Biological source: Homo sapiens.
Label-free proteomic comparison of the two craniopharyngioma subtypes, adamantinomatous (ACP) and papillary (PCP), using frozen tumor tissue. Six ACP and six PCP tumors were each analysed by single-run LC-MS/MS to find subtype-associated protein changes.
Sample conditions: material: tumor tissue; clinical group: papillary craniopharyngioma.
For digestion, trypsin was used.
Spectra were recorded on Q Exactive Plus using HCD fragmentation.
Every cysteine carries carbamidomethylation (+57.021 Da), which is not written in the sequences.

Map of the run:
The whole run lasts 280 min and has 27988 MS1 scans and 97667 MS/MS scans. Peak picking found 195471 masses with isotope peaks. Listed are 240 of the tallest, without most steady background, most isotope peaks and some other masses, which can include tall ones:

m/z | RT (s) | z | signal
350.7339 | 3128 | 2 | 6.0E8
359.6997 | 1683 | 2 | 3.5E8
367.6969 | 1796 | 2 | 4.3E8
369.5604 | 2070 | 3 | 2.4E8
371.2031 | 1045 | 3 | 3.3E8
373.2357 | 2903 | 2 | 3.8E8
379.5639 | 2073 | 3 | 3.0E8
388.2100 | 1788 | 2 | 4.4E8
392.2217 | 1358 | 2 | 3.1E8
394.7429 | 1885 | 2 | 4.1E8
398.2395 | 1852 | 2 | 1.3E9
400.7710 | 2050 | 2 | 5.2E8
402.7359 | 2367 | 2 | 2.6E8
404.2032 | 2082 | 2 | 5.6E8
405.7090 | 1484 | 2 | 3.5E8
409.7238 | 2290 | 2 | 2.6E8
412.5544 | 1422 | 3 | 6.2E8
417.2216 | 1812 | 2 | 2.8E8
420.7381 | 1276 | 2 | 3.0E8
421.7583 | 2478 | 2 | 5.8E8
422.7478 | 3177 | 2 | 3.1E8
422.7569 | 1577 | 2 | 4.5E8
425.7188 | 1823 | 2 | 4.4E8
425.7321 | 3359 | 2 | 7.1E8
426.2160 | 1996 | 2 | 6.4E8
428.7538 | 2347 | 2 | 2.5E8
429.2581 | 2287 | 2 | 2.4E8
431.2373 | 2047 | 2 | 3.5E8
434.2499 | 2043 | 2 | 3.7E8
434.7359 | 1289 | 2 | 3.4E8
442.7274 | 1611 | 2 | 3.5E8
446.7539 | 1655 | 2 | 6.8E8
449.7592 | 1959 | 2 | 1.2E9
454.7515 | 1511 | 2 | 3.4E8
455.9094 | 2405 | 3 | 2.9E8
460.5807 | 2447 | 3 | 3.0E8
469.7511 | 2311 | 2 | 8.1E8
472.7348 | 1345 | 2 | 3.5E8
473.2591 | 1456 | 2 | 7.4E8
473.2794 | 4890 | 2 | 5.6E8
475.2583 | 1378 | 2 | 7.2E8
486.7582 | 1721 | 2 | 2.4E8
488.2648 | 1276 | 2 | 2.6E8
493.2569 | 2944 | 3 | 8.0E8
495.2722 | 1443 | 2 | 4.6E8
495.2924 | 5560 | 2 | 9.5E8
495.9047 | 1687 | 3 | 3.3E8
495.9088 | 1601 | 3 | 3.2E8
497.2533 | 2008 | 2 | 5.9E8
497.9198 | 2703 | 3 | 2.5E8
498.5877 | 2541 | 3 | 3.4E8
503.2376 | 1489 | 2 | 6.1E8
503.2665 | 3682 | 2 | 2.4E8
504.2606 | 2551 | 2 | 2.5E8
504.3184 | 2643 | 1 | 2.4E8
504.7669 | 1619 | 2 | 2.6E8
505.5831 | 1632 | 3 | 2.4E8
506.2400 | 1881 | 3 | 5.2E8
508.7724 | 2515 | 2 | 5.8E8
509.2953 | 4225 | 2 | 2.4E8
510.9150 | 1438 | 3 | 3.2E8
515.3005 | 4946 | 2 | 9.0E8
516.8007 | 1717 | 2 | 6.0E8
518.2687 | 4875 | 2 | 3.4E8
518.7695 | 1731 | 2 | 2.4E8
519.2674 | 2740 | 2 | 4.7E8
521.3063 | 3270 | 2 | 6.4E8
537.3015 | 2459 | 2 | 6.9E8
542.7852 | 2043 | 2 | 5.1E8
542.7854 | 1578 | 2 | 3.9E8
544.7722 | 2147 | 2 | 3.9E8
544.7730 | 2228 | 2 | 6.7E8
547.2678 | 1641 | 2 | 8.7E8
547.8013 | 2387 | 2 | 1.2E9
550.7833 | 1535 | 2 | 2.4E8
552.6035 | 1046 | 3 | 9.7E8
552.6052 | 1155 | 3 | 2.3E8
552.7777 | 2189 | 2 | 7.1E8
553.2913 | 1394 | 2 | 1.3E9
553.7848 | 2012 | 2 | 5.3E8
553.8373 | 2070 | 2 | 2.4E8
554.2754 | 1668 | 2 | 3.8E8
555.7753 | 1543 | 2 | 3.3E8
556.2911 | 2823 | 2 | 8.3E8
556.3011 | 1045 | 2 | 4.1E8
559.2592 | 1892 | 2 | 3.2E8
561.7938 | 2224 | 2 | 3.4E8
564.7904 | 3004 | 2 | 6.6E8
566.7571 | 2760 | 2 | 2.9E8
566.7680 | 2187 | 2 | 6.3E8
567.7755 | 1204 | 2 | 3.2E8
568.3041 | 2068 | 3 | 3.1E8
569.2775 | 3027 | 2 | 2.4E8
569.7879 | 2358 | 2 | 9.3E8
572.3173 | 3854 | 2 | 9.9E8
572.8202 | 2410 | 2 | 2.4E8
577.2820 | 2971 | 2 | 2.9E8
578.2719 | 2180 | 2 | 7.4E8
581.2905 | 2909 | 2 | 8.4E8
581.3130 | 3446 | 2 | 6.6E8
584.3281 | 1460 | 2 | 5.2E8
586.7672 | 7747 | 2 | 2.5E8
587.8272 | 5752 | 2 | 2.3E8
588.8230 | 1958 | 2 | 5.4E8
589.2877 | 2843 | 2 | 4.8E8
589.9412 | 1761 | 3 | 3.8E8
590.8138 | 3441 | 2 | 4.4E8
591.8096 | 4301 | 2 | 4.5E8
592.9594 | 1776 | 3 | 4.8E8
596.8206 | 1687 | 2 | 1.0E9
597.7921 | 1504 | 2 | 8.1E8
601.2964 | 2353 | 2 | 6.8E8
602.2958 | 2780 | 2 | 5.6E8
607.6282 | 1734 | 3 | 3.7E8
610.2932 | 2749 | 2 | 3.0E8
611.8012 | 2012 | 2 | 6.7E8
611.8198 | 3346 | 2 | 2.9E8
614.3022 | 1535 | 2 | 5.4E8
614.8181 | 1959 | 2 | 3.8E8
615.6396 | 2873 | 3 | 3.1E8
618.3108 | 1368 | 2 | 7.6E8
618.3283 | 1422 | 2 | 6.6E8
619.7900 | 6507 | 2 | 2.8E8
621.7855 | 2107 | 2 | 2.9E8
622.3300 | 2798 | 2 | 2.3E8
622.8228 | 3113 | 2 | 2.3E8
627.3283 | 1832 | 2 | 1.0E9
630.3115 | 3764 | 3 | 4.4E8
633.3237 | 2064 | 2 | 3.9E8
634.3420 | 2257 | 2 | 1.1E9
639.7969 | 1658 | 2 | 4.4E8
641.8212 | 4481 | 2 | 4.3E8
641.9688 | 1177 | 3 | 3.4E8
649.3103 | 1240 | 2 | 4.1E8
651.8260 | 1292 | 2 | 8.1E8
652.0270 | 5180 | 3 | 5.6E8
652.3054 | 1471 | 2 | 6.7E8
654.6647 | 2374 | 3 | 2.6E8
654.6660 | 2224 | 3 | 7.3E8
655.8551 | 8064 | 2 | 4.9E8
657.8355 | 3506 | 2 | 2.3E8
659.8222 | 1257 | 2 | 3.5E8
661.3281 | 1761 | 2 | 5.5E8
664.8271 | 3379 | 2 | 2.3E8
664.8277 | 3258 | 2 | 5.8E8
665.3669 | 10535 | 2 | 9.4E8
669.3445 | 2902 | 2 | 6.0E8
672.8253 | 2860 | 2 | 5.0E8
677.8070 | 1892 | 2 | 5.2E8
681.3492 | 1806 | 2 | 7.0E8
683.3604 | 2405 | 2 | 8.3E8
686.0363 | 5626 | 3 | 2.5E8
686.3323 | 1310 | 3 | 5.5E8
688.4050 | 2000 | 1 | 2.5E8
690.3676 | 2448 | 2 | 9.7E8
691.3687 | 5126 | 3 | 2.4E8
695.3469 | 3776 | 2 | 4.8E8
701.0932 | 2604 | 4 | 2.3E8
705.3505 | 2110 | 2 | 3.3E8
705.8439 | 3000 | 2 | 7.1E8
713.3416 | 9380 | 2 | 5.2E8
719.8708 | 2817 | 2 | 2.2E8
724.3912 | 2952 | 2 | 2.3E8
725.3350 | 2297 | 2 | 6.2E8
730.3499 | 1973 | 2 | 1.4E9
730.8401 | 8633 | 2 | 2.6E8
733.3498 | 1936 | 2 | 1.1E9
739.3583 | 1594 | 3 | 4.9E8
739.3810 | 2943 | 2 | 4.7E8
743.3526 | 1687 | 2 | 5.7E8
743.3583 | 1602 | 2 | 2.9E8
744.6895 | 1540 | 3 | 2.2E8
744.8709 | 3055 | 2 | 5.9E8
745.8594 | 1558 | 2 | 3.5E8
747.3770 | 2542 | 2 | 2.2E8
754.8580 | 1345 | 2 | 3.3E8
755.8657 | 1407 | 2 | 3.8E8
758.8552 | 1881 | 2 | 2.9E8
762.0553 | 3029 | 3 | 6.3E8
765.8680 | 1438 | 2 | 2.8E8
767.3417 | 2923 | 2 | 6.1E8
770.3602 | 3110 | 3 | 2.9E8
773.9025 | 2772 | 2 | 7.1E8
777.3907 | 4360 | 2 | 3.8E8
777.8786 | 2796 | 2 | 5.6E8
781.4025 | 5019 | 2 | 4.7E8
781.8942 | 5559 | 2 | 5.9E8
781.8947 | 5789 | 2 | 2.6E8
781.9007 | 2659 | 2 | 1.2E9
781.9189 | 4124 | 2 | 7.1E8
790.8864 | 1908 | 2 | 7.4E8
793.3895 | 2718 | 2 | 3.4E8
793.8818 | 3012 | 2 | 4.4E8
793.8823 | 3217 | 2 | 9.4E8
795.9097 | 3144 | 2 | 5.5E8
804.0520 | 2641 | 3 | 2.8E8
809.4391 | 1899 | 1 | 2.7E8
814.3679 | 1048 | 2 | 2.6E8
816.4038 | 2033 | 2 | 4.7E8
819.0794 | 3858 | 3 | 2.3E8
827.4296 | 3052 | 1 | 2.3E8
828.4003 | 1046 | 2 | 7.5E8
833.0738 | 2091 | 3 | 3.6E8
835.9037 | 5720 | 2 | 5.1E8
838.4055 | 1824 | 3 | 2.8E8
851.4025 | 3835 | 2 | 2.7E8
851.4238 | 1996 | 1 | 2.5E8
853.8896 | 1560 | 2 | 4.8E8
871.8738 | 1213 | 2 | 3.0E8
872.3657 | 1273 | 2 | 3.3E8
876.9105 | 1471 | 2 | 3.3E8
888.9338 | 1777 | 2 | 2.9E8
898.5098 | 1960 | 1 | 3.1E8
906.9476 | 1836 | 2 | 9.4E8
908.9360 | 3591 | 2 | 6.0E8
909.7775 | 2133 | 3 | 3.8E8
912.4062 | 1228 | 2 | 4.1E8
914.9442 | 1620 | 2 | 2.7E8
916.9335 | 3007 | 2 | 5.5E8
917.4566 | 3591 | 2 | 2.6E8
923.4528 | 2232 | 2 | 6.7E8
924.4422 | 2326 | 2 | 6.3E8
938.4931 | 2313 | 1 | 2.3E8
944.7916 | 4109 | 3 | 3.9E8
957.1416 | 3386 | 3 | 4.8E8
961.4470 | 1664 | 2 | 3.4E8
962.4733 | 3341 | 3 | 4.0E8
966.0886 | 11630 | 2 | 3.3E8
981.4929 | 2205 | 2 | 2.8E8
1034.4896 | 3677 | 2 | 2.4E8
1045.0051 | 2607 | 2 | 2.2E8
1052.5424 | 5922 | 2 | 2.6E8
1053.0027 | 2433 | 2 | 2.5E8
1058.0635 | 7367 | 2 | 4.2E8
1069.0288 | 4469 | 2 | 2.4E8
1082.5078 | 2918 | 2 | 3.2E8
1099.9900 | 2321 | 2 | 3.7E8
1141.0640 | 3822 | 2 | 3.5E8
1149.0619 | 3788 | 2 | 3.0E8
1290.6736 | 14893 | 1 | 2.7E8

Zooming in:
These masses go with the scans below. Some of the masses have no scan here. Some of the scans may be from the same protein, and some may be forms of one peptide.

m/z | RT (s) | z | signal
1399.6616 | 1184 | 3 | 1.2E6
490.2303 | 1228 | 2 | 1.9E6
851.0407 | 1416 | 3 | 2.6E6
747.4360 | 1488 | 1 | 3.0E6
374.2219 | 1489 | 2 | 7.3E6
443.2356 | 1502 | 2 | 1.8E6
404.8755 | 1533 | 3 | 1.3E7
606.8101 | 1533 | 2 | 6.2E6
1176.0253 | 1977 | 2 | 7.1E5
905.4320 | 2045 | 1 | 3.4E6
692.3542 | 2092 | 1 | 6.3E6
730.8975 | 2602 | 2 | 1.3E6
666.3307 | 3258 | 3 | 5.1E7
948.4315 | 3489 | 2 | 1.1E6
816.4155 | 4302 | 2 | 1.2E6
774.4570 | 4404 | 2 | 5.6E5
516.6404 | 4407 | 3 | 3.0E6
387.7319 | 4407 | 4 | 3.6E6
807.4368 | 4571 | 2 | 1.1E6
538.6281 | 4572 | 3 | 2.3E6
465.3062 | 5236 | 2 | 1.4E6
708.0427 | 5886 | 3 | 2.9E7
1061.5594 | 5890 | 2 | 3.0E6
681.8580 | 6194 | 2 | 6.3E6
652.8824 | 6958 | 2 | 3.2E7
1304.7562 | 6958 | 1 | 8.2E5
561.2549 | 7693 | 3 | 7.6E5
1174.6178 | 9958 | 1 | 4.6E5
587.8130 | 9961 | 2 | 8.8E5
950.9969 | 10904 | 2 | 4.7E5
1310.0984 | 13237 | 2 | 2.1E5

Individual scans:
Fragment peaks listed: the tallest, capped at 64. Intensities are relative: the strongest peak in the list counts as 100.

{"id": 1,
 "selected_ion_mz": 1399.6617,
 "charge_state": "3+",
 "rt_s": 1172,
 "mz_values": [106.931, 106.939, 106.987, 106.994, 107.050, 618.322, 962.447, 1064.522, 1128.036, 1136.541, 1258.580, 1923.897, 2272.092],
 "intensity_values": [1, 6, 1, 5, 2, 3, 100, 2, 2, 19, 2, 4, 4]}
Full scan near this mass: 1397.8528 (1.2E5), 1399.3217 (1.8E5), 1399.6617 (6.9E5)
Peak identities:
mz,ion
1923.90,y16
962.45,y16^2
2272.09,b21
1136.54,b21^2
1128.04,b21-NH3^2
Putative peptide: NVTVQVAGETYSLHVGCDLIDSFALDEPFYEHLQAEK as its M+2 isotope (0.35); else CLGIPARIVTNYFSAHDNDANLQM[+15.9949]DIFLEEDGNVNSK (0.15); else N[+0.9840]VTVQVAGETYSLHVGCDLIDSFALDEPFYEHLQAEK as its M+1 isotope (0.15); else NVTVQVAGETYSLHVGCDLIDSFALDEPFYEHLQ[+0.9840]AEK as its M+1 isotope (0.05); else something unlisted (0.30)

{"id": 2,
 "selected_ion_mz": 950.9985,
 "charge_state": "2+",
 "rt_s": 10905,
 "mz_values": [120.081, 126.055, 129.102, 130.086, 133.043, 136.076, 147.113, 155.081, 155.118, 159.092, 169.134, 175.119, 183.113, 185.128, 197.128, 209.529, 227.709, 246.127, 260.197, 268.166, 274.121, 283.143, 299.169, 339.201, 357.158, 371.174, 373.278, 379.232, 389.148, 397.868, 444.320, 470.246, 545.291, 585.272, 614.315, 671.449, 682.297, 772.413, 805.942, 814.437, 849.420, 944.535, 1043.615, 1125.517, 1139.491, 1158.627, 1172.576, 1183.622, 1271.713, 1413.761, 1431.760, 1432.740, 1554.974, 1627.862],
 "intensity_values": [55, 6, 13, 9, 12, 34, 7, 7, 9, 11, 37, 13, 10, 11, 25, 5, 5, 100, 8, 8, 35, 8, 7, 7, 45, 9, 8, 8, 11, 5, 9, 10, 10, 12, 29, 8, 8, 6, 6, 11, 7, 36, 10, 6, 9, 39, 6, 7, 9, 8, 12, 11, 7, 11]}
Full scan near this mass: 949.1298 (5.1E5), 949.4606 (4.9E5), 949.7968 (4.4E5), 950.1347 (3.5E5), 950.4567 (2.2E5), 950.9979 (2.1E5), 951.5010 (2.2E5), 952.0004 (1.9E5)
Peak identities:
mz,ion
147.11,y1 +K
260.20,y2 +L
373.28,y3 +L
444.32,y4 +A
671.45,y6 +NI
944.54,y9 +GTD
1043.62,y10 +V
1158.63,y11 +D
1271.71,y12 +I
1431.76,y13 +C
1627.86,y15 +PV
814.44,y15^2
274.12,b2 +CL
371.17,b3 +P
470.25,b4 +V
129.10,y1-H2O
130.09,y1-NH3
1413.76,y13-H2O
805.94,y15-NH3^2
133.04,a1
246.13,a2
169.13,int(PV-CO)
185.13,int(IA)
197.13,int(PV)
299.17,int(NIA)
357.16,int(PVC)
389.15,int(CID)
585.27,int(PVCID)
Putative peptide: CLPVCIDVGTDNIALLK (0.99)

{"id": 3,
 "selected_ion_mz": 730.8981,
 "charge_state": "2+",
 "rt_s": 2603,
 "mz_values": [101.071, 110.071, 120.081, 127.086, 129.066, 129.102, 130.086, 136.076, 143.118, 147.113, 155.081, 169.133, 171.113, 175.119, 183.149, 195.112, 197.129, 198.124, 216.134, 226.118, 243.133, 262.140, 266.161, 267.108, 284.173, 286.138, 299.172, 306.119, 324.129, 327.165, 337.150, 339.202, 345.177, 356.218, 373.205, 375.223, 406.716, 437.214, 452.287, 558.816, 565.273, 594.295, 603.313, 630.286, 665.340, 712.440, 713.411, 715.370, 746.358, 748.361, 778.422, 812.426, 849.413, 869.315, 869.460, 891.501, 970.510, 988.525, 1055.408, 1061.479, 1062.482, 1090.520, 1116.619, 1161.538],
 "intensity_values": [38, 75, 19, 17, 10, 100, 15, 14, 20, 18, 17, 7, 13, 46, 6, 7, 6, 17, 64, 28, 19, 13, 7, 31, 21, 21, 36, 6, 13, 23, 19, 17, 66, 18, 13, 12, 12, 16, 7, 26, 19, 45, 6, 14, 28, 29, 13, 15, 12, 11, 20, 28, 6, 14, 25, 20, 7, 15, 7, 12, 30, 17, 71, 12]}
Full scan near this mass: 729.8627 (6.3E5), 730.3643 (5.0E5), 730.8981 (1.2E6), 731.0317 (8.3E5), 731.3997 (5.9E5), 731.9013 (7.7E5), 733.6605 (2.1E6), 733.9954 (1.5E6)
Peak identities:
mz,ion
147.11,y1 +K
284.17,y2 +H
665.34,y5 +AFY
778.42,y6 +I
891.50,y7 +L
1116.62,y9 +PQ
558.82,y9^2
216.13,b2 +SK
345.18,b3 +E
129.10,y1-H2O
130.09,y1-NH3
266.16,y2-H2O
198.12,b2-H2O
327.17,b3-H2O
339.20,int(PQL)
452.29,int(PQLI)
101.07,imm. Q
110.07,imm. H
120.08,imm. F
136.08,imm. Y
Putative peptide: SKEPQLIAFYHK (0.99)

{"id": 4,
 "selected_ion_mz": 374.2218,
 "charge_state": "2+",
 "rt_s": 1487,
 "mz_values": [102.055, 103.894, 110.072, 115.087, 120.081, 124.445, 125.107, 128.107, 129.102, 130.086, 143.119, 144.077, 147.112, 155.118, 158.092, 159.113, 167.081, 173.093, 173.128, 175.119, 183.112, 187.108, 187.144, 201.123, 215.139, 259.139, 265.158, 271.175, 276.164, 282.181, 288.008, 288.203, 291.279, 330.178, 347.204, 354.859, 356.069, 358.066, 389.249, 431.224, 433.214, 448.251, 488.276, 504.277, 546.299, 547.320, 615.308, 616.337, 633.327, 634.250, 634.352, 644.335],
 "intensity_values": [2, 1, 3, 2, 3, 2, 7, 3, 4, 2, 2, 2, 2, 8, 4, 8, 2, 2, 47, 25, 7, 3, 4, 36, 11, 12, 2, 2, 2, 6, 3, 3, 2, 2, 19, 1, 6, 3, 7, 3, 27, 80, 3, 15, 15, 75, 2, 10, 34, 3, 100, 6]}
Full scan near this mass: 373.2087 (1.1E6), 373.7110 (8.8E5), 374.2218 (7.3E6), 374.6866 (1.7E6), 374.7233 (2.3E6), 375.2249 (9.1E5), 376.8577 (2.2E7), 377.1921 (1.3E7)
Peak identities:
mz,ion
175.12,y1 +R
276.16,y2 +T
347.20,y3 +A
448.25,y4 +T
547.32,y5 +V
634.35,y6 +S
201.12,b2 +LS
158.09,y1-NH3
259.14,y2-NH3
330.18,y3-NH3
431.22,y4-NH3
265.16,y5-H2O^2
616.34,y6-H2O
183.11,b2-H2O
282.18,b3-H2O
173.13,a2
159.11,int(SV-CO)
173.09,int(TA)
187.11,int(SV)
Putative peptide: LSVTATR (0.99)

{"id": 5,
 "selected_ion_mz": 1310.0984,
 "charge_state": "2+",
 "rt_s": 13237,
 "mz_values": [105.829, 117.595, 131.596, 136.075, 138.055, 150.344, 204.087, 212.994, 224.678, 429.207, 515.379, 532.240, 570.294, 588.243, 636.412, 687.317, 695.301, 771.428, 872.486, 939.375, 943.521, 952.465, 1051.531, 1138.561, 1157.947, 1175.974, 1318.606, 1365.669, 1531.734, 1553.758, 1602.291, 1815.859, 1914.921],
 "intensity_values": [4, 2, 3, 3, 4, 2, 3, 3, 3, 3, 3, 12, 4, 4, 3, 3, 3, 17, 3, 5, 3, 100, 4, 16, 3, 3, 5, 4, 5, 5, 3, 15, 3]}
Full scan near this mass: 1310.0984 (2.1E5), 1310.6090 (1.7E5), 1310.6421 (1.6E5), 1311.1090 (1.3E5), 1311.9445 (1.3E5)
Peak identities:
mz,ion
695.30,y5
1815.86,y15
1318.61,b10
Putative peptide: NLQMWEEMKKGSQFGQSCCLR as its M+2 isotope (0.60); else something unlisted (0.40)

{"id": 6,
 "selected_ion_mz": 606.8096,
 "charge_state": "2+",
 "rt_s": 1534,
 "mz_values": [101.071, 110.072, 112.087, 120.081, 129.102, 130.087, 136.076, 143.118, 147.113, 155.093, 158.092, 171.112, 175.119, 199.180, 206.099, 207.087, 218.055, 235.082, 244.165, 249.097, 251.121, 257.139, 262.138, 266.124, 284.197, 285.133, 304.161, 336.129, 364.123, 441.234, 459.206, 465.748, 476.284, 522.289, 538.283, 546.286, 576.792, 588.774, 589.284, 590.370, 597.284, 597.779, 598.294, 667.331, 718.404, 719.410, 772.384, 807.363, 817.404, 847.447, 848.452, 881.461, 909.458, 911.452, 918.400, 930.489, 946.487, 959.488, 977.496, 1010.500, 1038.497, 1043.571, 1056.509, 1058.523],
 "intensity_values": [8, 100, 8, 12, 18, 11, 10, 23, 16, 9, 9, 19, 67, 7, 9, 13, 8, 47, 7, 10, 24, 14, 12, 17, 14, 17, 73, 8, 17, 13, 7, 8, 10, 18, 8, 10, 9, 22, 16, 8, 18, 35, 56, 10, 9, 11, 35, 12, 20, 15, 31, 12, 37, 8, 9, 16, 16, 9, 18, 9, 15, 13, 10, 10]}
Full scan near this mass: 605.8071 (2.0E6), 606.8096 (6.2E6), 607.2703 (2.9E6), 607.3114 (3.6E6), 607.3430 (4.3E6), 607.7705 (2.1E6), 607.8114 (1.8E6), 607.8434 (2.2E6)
Peak identities:
mz,ion
175.12,y1 +R
304.16,y2 +E
546.29,y4 +LE
772.38,y6 +PE
285.13,b2 +HF
441.23,b3 +R
538.28,b4 +P
667.33,b5 +E
909.46,b7 +LE
1038.50,b8 +E
158.09,y1-NH3
911.45,y7-NH3
1058.52,y8-NH3
257.14,a2
881.46,a7
1010.50,a8
598.29,p-NH3^2
110.07,imm. H
112.09,imm. R-NH3
120.08,imm. F
Putative peptide: HFRPELEER (0.99)
Probable co-eluting peptide: AVLIDKDQSPK [z=2] - y1 147.11, b2 171.11, y2 244.17, b3 284.20, y7 817.40, y8 930.49, y9 1043.57

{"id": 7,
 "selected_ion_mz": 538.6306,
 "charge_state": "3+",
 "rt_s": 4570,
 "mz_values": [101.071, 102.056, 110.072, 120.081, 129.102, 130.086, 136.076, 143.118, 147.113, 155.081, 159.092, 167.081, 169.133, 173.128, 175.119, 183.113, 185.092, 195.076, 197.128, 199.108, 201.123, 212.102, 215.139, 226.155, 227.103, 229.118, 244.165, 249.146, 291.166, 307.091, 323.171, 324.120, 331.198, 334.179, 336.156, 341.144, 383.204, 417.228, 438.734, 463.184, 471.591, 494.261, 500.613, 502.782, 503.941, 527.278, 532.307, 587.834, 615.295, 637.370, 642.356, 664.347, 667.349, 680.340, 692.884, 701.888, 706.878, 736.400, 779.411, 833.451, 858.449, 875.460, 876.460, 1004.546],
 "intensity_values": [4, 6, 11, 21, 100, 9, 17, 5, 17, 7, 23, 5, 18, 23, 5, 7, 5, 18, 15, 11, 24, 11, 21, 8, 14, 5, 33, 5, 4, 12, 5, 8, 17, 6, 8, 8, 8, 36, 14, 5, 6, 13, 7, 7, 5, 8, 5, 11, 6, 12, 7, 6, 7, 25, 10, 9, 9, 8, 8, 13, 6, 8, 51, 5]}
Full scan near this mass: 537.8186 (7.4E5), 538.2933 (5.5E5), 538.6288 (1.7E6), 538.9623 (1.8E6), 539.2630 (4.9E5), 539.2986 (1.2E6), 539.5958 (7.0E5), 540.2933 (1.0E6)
Peak identities:
mz,ion
147.11,y1 +K
244.17,y2 +P
331.20,y3 +S
494.26,y4 +Y
680.34,y5 +W
779.41,y6 +V
876.46,y7 +P
438.73,y7^2
1004.55,y8 +K
502.78,y8^2
587.83,y10^2 +GL
637.37,y11^2 +V
701.89,y12^2 +E
500.61,y13^3 +P
212.10,b2 +NP
341.14,b3 +E
129.10,y1-H2O
130.09,y1-NH3
226.16,y2-H2O
858.45,y7-H2O
692.88,y12-H2O^2
195.08,b2-NH3
324.12,b3-NH3
102.06,imm. E
136.08,imm. Y
159.09,imm. W
Putative peptide: NPEVGLKPVWYSPK (0.90)

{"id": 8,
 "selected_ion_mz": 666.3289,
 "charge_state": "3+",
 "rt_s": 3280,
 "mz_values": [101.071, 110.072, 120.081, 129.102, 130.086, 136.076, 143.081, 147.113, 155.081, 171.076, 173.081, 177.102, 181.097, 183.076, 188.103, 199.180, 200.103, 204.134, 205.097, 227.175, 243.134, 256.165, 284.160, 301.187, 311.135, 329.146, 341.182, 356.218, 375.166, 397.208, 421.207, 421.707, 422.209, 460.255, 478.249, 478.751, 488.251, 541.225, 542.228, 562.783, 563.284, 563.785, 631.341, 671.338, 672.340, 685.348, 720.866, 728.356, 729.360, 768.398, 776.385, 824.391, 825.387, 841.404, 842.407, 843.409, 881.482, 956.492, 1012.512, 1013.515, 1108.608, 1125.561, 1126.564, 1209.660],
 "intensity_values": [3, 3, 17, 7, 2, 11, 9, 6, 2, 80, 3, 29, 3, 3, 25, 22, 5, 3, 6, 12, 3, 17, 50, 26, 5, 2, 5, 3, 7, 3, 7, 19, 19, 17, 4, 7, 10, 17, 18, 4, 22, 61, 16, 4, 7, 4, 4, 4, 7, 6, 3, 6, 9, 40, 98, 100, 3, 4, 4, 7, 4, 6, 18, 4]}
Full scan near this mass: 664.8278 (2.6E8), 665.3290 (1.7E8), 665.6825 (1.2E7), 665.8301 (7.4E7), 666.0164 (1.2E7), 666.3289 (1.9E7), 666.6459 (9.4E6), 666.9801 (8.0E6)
Peak identities: none made
Putative peptide: no confident match

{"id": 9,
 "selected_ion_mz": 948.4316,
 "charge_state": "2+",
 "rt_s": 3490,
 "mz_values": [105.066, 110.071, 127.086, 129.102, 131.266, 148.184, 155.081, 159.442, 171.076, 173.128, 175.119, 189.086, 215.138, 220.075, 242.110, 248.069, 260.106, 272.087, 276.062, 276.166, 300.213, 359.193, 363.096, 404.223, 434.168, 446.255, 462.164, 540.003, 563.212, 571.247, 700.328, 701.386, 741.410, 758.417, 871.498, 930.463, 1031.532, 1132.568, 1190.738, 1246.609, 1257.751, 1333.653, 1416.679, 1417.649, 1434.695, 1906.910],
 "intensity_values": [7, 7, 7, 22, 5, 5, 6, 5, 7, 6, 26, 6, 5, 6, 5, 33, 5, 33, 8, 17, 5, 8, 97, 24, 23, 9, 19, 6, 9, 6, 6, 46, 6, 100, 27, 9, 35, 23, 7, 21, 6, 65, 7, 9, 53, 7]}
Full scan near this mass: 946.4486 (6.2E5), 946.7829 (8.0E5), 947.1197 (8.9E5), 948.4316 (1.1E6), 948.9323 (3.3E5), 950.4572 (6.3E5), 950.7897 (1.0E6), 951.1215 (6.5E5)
Peak identities:
mz,ion
175.12,y1 +R
276.17,y2 +T
404.22,y3 +Q
701.39,y6 +PSI
758.42,y7 +G
871.50,y8 +L
1031.53,y9 +C
1132.57,y10 +T
1246.61,y11 +N
1333.65,y12 +S
1434.70,y13 +T
248.07,b2 +SC
363.10,b3 +D
462.16,b4 +V
563.21,b5 +T
1416.68,y13-H2O
220.08,a2
434.17,a4
127.09,int(GP-CO)
155.08,int(GP)
171.08,int(TS-H2O)
189.09,int(TS)
276.06,int(CD)
Putative peptide: SCDVTSNTCLGPSIQTR (0.99)

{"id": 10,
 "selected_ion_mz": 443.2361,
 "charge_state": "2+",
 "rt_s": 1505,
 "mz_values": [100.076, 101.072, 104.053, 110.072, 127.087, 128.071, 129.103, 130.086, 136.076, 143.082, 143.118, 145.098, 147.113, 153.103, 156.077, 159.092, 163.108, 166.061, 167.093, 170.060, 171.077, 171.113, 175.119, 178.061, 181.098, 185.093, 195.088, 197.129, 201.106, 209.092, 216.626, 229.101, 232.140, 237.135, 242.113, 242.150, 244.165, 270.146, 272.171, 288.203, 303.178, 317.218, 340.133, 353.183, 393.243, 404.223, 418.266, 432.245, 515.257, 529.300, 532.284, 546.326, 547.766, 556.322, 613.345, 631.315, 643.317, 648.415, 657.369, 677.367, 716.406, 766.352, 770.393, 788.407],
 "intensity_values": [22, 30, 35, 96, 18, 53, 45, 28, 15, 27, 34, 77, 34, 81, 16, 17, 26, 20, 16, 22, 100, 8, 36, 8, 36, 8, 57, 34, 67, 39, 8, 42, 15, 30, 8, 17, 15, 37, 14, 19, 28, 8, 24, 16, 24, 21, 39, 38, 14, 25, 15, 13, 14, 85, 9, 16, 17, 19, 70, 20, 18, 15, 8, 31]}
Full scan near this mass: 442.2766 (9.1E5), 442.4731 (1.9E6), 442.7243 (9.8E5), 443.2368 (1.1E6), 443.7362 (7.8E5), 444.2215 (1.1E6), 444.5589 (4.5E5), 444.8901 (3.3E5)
Peak identities:
mz,ion
175.12,y1 +R
556.32,y5
657.37,y6 +T
788.41,y7 +M
229.10,b2 +PM
770.39,y7-H2O
201.11,a2
104.05,imm. M
Putative peptide: PMTPVNAR (0.98)

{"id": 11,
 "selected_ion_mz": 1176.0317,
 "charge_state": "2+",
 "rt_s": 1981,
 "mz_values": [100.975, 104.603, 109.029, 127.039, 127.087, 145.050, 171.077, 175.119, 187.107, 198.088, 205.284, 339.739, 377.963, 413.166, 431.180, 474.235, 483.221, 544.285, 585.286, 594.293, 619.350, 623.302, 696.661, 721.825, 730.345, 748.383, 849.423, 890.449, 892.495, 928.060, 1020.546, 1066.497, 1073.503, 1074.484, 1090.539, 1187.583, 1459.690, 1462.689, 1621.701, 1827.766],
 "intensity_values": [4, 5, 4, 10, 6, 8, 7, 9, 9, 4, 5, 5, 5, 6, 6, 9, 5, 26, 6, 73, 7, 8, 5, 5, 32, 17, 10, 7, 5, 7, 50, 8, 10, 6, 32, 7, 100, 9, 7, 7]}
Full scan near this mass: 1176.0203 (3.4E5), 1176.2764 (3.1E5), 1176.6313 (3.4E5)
Peak identities:
mz,ion
175.12,y1 +R
1066.50,y8
1459.69,y11 +HQK
730.35,y11^2
431.18,b4
413.17,b4-H2O
Putative peptide: ETEAAQMEHQKERNSFEER as its M+2 isotope (0.60); else something unlisted (0.40)

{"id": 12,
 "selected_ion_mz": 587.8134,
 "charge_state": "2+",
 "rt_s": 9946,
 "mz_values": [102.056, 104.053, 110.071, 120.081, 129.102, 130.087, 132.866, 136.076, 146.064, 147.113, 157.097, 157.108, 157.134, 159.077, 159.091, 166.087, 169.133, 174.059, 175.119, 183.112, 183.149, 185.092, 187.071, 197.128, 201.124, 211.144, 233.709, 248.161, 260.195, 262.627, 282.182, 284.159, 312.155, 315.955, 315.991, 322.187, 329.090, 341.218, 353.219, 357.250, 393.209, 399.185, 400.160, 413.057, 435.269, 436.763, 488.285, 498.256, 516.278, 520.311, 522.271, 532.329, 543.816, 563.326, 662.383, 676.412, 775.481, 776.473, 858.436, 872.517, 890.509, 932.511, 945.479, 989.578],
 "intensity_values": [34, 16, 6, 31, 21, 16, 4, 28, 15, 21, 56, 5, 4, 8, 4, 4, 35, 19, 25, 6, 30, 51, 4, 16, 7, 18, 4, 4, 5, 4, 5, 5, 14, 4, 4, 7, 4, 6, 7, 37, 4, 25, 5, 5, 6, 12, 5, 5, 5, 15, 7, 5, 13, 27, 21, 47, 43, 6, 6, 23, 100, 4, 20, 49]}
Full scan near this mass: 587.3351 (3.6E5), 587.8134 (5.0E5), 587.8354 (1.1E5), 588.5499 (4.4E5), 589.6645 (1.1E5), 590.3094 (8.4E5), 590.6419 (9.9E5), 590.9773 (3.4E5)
Peak identities:
mz,ion
147.11,y1 +K
260.20,y2 +L
357.25,y3 +P
520.31,y4 +Y
662.38,y6 +AA
775.48,y7 +L
872.52,y8 +P
436.76,y8^2
174.06,b1 +[+42.0106]-M
400.16,b3 +EP
129.10,y1-H2O
130.09,y1-NH3
146.06,a1
282.18,int(PLA)
353.22,int(PLAA)
516.28,int(PLAAY)
102.06,imm. E
104.05,imm. M
136.08,imm. Y
Putative peptide: [+42.0106]-MEPLAAYPLK (0.99)
Probable co-eluting peptide: SPVDVLQIFR [z=2] - y1 175.12, b2 185.09, b3 284.16, y2 322.19, b4 399.19, y3 435.27, b5 498.26, y4 563.33, y5 676.41, y7 890.51, y8 989.58

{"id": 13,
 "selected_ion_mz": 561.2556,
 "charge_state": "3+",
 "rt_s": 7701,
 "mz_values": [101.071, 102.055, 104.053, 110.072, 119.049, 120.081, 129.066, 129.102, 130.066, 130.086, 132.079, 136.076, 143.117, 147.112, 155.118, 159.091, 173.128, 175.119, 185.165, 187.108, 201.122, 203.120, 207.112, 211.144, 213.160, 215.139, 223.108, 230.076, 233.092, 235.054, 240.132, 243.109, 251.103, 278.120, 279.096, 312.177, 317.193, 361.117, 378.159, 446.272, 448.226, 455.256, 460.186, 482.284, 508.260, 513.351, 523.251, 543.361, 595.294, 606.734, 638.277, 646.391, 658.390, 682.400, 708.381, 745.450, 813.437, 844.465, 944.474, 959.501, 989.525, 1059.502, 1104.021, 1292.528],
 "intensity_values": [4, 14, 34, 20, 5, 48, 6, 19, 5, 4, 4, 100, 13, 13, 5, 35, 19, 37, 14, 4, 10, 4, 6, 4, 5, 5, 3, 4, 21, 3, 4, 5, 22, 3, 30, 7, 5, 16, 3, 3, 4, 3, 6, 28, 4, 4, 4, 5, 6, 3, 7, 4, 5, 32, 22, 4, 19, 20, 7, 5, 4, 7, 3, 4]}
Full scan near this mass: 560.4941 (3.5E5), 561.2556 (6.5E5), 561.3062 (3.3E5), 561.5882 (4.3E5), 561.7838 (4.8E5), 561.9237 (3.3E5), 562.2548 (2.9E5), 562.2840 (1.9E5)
Peak identities:
mz,ion
175.12,y1 +R
312.18,y2 +H
482.28,y4 +GI
682.40,y6 +SL
813.44,y7 +M
944.47,y8 +M
1059.50,y9 +D
279.10,b2 +YD
378.16,b3 +V
251.10,a2
173.13,int(SL-CO)
201.12,int(SL)
230.08,int(ND)
361.12,int(MND)
460.19,int(DVMN)
104.05,imm. M
110.07,imm. H
136.08,imm. Y
Putative peptide: YDVMNDMMSLGIHR (0.99)
Probable co-eluting peptide: YDWDLLAAR [z=2] - y3 317.19, y5 543.36, y6 658.39, y7 844.47

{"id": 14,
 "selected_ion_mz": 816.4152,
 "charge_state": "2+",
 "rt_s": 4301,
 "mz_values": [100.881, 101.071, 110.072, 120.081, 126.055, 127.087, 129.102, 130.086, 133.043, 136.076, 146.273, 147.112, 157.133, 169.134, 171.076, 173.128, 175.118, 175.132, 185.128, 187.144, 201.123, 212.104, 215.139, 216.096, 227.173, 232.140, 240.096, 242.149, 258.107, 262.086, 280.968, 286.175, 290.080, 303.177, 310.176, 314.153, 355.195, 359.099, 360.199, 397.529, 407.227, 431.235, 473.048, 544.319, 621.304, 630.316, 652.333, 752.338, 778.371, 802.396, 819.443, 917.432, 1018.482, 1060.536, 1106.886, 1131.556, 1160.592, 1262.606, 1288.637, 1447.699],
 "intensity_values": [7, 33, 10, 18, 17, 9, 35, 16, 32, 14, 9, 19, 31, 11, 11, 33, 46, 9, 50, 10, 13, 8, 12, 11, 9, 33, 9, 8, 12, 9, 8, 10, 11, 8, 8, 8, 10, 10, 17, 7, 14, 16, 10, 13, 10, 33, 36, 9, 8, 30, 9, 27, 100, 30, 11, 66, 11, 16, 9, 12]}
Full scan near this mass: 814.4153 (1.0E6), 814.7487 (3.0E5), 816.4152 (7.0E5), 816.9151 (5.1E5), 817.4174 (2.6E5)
Peak identities:
mz,ion
175.12,y1 +R
232.14,y2 +G
360.20,y3 +Q
431.24,y4 +A
544.32,y5 +L
802.40,y7 +EE
917.43,y8 +D
1018.48,y9 +T
1131.56,y10 +L
630.32,y11^2 +Q
1447.70,y13 +TS
185.13,b2 +AL
286.18,b3 +T
621.30,y11-H2O^2
355.20,b4-H2O
157.13,a2
187.14,int(LT-CO)
215.14,int(LT)
216.10,int(SQ)
242.15,int(QL)
101.07,imm. Q
Putative peptide: ALTSQLTDEELAQGR (0.99)

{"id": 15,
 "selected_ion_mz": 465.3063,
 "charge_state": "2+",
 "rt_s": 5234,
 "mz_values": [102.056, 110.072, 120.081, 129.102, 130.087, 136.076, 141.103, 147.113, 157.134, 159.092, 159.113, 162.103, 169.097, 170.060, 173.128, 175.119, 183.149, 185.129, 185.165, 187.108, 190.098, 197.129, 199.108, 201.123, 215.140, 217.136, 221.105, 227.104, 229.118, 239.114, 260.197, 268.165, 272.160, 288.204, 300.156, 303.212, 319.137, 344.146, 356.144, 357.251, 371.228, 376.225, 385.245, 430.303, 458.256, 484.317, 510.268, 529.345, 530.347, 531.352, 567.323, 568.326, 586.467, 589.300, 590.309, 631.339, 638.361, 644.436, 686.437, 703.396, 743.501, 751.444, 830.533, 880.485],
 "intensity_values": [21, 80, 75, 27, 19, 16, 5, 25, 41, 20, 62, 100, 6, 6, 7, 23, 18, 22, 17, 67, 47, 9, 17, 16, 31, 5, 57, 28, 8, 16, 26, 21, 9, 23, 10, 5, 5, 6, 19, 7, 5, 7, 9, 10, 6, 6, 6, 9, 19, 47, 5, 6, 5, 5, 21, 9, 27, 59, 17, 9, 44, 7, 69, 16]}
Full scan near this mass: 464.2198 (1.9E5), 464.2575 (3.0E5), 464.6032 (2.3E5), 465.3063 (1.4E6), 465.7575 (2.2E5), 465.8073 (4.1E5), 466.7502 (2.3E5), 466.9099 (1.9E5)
Peak identities:
mz,ion
147.11,y1 +K
260.20,y2 +I
430.30,y4 +GI
531.35,y5 +T
644.44,y6 +L
743.50,y7 +V
830.53,y8 +S
187.11,b2 +VS
129.10,y1-H2O
130.09,y1-NH3
169.10,b2-H2O
268.17,b3-H2O
159.11,a2
272.16,int(LTG)
371.23,int(VLTG)
385.25,int(LTGI)
Putative peptide: VSVLTGIIK (0.99)

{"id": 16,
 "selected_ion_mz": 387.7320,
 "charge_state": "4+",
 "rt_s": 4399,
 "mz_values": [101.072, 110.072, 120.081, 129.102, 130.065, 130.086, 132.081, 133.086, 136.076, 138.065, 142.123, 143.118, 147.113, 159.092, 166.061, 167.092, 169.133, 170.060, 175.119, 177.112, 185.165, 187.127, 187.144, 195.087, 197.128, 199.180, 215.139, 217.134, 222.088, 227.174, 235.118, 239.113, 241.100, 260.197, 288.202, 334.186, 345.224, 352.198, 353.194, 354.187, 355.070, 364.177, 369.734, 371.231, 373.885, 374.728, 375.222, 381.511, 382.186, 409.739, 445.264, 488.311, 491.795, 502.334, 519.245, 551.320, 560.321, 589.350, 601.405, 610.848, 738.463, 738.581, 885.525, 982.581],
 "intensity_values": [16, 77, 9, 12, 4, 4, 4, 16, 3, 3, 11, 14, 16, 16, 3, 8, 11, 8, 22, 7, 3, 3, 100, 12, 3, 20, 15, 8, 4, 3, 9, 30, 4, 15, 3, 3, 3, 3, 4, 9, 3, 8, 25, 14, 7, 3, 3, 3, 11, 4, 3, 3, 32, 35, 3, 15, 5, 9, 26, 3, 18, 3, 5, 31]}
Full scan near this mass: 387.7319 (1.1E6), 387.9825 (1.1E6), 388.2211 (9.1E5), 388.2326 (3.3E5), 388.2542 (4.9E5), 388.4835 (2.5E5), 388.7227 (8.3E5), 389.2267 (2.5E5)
Peak identities:
mz,ion
175.12,y1 +R
288.20,y2 +L
502.33,y4 +IT
601.41,y5 +V
738.46,y6 +H
369.73,y6^2
885.53,y7 +F
982.58,y8 +P
491.80,y8^2
560.32,y9^2 +H
373.89,y9^3
610.85,y10^2 +T
445.26,y11^3 +I
215.14,b2 +TL
551.32,y9-H2O^2
197.13,b2-H2O
187.14,a2
199.18,int(LI-CO)
227.17,int(LI)
235.12,int(HP)
239.11,int(TH)
334.19,int(ITH-H2O)
352.20,int(ITH)
382.19,int(HPF)
519.25,int(HPFH)
110.07,imm. H
120.08,imm. F
Putative peptide: TLITHPFHVITLR (0.99)

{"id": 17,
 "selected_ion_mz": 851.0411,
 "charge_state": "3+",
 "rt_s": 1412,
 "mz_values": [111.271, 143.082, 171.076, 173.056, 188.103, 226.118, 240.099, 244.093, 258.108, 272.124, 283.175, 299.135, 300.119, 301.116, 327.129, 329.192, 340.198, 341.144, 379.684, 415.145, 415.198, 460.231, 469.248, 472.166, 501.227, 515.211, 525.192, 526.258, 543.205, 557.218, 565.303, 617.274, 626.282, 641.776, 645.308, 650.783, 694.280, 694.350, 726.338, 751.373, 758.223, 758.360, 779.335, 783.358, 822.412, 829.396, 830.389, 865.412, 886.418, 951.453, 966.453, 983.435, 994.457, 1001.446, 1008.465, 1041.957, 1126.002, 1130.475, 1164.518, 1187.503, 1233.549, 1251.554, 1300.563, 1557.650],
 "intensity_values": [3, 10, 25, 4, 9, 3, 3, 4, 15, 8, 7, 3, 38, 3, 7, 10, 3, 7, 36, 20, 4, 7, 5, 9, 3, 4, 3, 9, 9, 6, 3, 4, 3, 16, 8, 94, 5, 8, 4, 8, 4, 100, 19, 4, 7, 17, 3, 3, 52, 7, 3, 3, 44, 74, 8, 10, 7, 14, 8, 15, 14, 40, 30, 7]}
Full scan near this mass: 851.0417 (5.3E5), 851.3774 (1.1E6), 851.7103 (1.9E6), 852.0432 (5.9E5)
Peak identities: none made
Putative peptide: no confident match

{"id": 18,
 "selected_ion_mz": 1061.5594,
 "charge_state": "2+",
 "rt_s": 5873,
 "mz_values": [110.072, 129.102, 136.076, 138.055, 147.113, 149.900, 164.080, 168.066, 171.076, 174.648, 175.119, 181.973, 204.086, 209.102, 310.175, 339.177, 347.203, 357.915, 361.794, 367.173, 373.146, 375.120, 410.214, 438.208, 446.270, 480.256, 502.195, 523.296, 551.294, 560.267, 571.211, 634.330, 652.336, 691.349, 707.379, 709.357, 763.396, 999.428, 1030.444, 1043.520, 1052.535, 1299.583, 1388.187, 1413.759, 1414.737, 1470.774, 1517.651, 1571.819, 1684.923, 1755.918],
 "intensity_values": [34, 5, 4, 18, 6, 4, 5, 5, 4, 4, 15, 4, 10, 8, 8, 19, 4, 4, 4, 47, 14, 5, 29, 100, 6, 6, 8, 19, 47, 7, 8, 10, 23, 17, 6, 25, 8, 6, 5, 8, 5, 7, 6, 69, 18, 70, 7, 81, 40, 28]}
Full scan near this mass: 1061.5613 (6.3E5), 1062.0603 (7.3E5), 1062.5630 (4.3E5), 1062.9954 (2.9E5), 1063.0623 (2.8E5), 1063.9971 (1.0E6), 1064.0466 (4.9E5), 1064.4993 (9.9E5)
Peak identities:
mz,ion
175.12,y1 +R
347.20,y3 +TA
446.27,y4 +V
763.40,y7 +TSE
1413.76,y13
707.38,y13^2
1470.77,y14 +G
1571.82,y15 +T
1684.92,y16 +I
1755.92,y17 +A
367.17,b4
438.21,b5 +A
551.29,b6 +I
652.34,b7 +T
709.36,b8 +G
634.33,b7-H2O
691.35,b8-H2O
339.18,a4
410.21,a5
523.30,a6
1052.54,p-H2O^2
209.10,int(AH)
110.07,imm. H
Putative peptide: ASAHAITGPPTELITSEVTAR (0.90)

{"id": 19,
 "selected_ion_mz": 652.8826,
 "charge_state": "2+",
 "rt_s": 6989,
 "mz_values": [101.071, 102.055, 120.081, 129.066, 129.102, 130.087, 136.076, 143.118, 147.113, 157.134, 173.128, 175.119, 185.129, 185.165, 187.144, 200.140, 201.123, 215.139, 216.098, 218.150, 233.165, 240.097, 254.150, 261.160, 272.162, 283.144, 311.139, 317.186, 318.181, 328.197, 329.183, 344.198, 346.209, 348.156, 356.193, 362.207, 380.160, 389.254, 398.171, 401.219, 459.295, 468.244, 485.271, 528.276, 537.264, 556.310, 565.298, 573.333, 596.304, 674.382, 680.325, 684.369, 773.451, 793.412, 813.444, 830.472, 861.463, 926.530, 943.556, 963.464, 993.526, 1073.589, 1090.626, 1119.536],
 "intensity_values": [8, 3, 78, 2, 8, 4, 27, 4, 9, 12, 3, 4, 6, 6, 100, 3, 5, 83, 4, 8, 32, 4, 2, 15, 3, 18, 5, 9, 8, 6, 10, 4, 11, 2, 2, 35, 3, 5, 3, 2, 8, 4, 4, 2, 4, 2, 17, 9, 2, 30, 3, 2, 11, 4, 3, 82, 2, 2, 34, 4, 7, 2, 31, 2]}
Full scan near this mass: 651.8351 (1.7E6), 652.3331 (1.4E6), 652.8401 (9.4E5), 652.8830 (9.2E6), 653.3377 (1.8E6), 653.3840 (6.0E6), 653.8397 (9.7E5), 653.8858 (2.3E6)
Peak identities:
mz,ion
147.11,y1 +K
218.15,y2 +A
346.21,y3 +Q
459.30,y4 +L
573.33,y5 +N
674.38,y6 +T
773.45,y7 +V
830.47,y8 +G
943.56,y9 +L
1090.63,y10 +F
215.14,b2 +TL
362.21,b3 +F
129.10,y1-H2O
130.09,y1-NH3
200.14,y2-H2O
201.12,y2-NH3
328.20,y3-H2O
329.18,y3-NH3
556.31,y5-NH3
813.44,y8-NH3
926.53,y9-NH3
1073.59,y10-NH3
344.20,b3-H2O
187.14,a2
216.10,int(TN)
233.17,int(LF-CO)
261.16,int(LF)
318.18,int(FLG)
356.19,int(NLQ)
101.07,imm. Q
120.08,imm. F
Putative peptide: TLFLGVTNLQAK (0.99)

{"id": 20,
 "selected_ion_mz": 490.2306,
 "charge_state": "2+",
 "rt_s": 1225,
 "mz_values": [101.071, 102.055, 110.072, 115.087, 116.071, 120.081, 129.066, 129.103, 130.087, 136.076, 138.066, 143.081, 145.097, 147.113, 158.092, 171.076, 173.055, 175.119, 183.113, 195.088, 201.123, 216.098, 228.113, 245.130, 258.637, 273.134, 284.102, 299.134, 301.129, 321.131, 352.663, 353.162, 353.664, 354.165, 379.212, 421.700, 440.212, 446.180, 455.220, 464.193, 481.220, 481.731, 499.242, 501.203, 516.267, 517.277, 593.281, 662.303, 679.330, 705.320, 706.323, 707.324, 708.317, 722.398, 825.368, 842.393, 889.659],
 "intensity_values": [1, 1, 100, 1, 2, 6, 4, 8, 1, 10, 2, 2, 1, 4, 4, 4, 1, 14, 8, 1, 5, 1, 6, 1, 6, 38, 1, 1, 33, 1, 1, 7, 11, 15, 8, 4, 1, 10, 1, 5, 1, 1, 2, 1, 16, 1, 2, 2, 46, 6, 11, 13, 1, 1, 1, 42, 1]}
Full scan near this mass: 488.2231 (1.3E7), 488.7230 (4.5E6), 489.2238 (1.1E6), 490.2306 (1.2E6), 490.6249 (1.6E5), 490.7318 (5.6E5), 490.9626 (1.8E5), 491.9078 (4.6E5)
Peak identities:
mz,ion
175.12,y1 +R
379.21,y3 +GF
516.27,y4 +H
258.64,y4^2
679.33,y5 +Y
842.39,y6 +Y
421.70,y6^2
301.13,b2 +HY
464.19,b3 +Y
158.09,y1-NH3
499.24,y4-NH3
662.30,y5-NH3
825.37,y6-NH3
446.18,b3-H2O
273.13,a2
481.22,p-H2O^2
195.09,int(HG)
110.07,imm. H
120.08,imm. F
136.08,imm. Y
Putative peptide: HYYHGFR (0.99)

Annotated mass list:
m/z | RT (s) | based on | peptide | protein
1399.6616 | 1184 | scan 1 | NVTVQVAGETYSLHVGCDLIDSFALDEPFYEHLQAEK as its M+2 isotope (only a guess) | THBS2, if the peptide is right
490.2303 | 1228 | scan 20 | HYYHGFR | LETM1
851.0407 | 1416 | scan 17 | not assigned | -
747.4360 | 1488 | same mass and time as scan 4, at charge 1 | LSVTATR | UQCRC2
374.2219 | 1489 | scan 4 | LSVTATR | UQCRC2
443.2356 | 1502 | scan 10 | PMTPVNAR | CLDN1
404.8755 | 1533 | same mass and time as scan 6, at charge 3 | HFRPELEER | NDUFV1
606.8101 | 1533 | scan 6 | HFRPELEER | NDUFV1
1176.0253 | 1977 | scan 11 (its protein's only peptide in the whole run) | ETEAAQMEHQKERNSFEER as its M+2 isotope (uncertain) | CDK5RAP2, if the peptide is right (rests on one peptide)
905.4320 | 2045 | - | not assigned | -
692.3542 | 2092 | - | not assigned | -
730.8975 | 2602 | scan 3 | SKEPQLIAFYHK | SLC9A1
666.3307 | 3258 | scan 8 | not assigned | -
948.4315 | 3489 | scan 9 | SCDVTSNTCLGPSIQTR | THBS2
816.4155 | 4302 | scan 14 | ALTSQLTDEELAQGR | ME2
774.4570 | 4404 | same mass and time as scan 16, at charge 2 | TLITHPFHVITLR | MTCH2
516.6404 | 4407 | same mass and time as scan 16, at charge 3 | TLITHPFHVITLR | MTCH2
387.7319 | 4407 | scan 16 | TLITHPFHVITLR | MTCH2
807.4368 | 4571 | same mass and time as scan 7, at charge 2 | NPEVGLKPVWYSPK | EPRS1
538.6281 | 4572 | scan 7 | NPEVGLKPVWYSPK | EPRS1
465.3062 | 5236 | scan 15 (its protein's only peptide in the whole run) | VSVLTGIIK | VPS51 (rests on one peptide)
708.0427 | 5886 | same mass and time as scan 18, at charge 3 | ASAHAITGPPTELITSEVTAR | COL14A1
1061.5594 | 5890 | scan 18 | ASAHAITGPPTELITSEVTAR | COL14A1
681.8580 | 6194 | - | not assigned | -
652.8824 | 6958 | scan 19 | TLFLGVTNLQAK | COL14A1
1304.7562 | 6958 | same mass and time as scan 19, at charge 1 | TLFLGVTNLQAK | COL14A1
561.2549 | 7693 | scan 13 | YDVMNDMMSLGIHR | COQ5
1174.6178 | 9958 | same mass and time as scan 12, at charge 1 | [+42.0106]-MEPLAAYPLK | GPX8
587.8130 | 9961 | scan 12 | [+42.0106]-MEPLAAYPLK | GPX8
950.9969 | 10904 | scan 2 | CLPVCIDVGTDNIALLK | ME2
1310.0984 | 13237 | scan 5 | NLQMWEEMKKGSQFGQSCCLR as its M+2 isotope (uncertain) | EPRS1, if the peptide is right

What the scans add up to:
- Scans 2 and 14: 2 peptides of NAD-dependent malic enzyme, mitochondrial (ME2, P23368). These scans cover residues 198-214 and 497-511 of its 584 residues.
- Scans 18 and 19: 2 peptides of Collagen alpha-1(XIV) chain (COL14A1, Q05707). These scans cover residues 347-367 and 917-928 of its 1796 residues.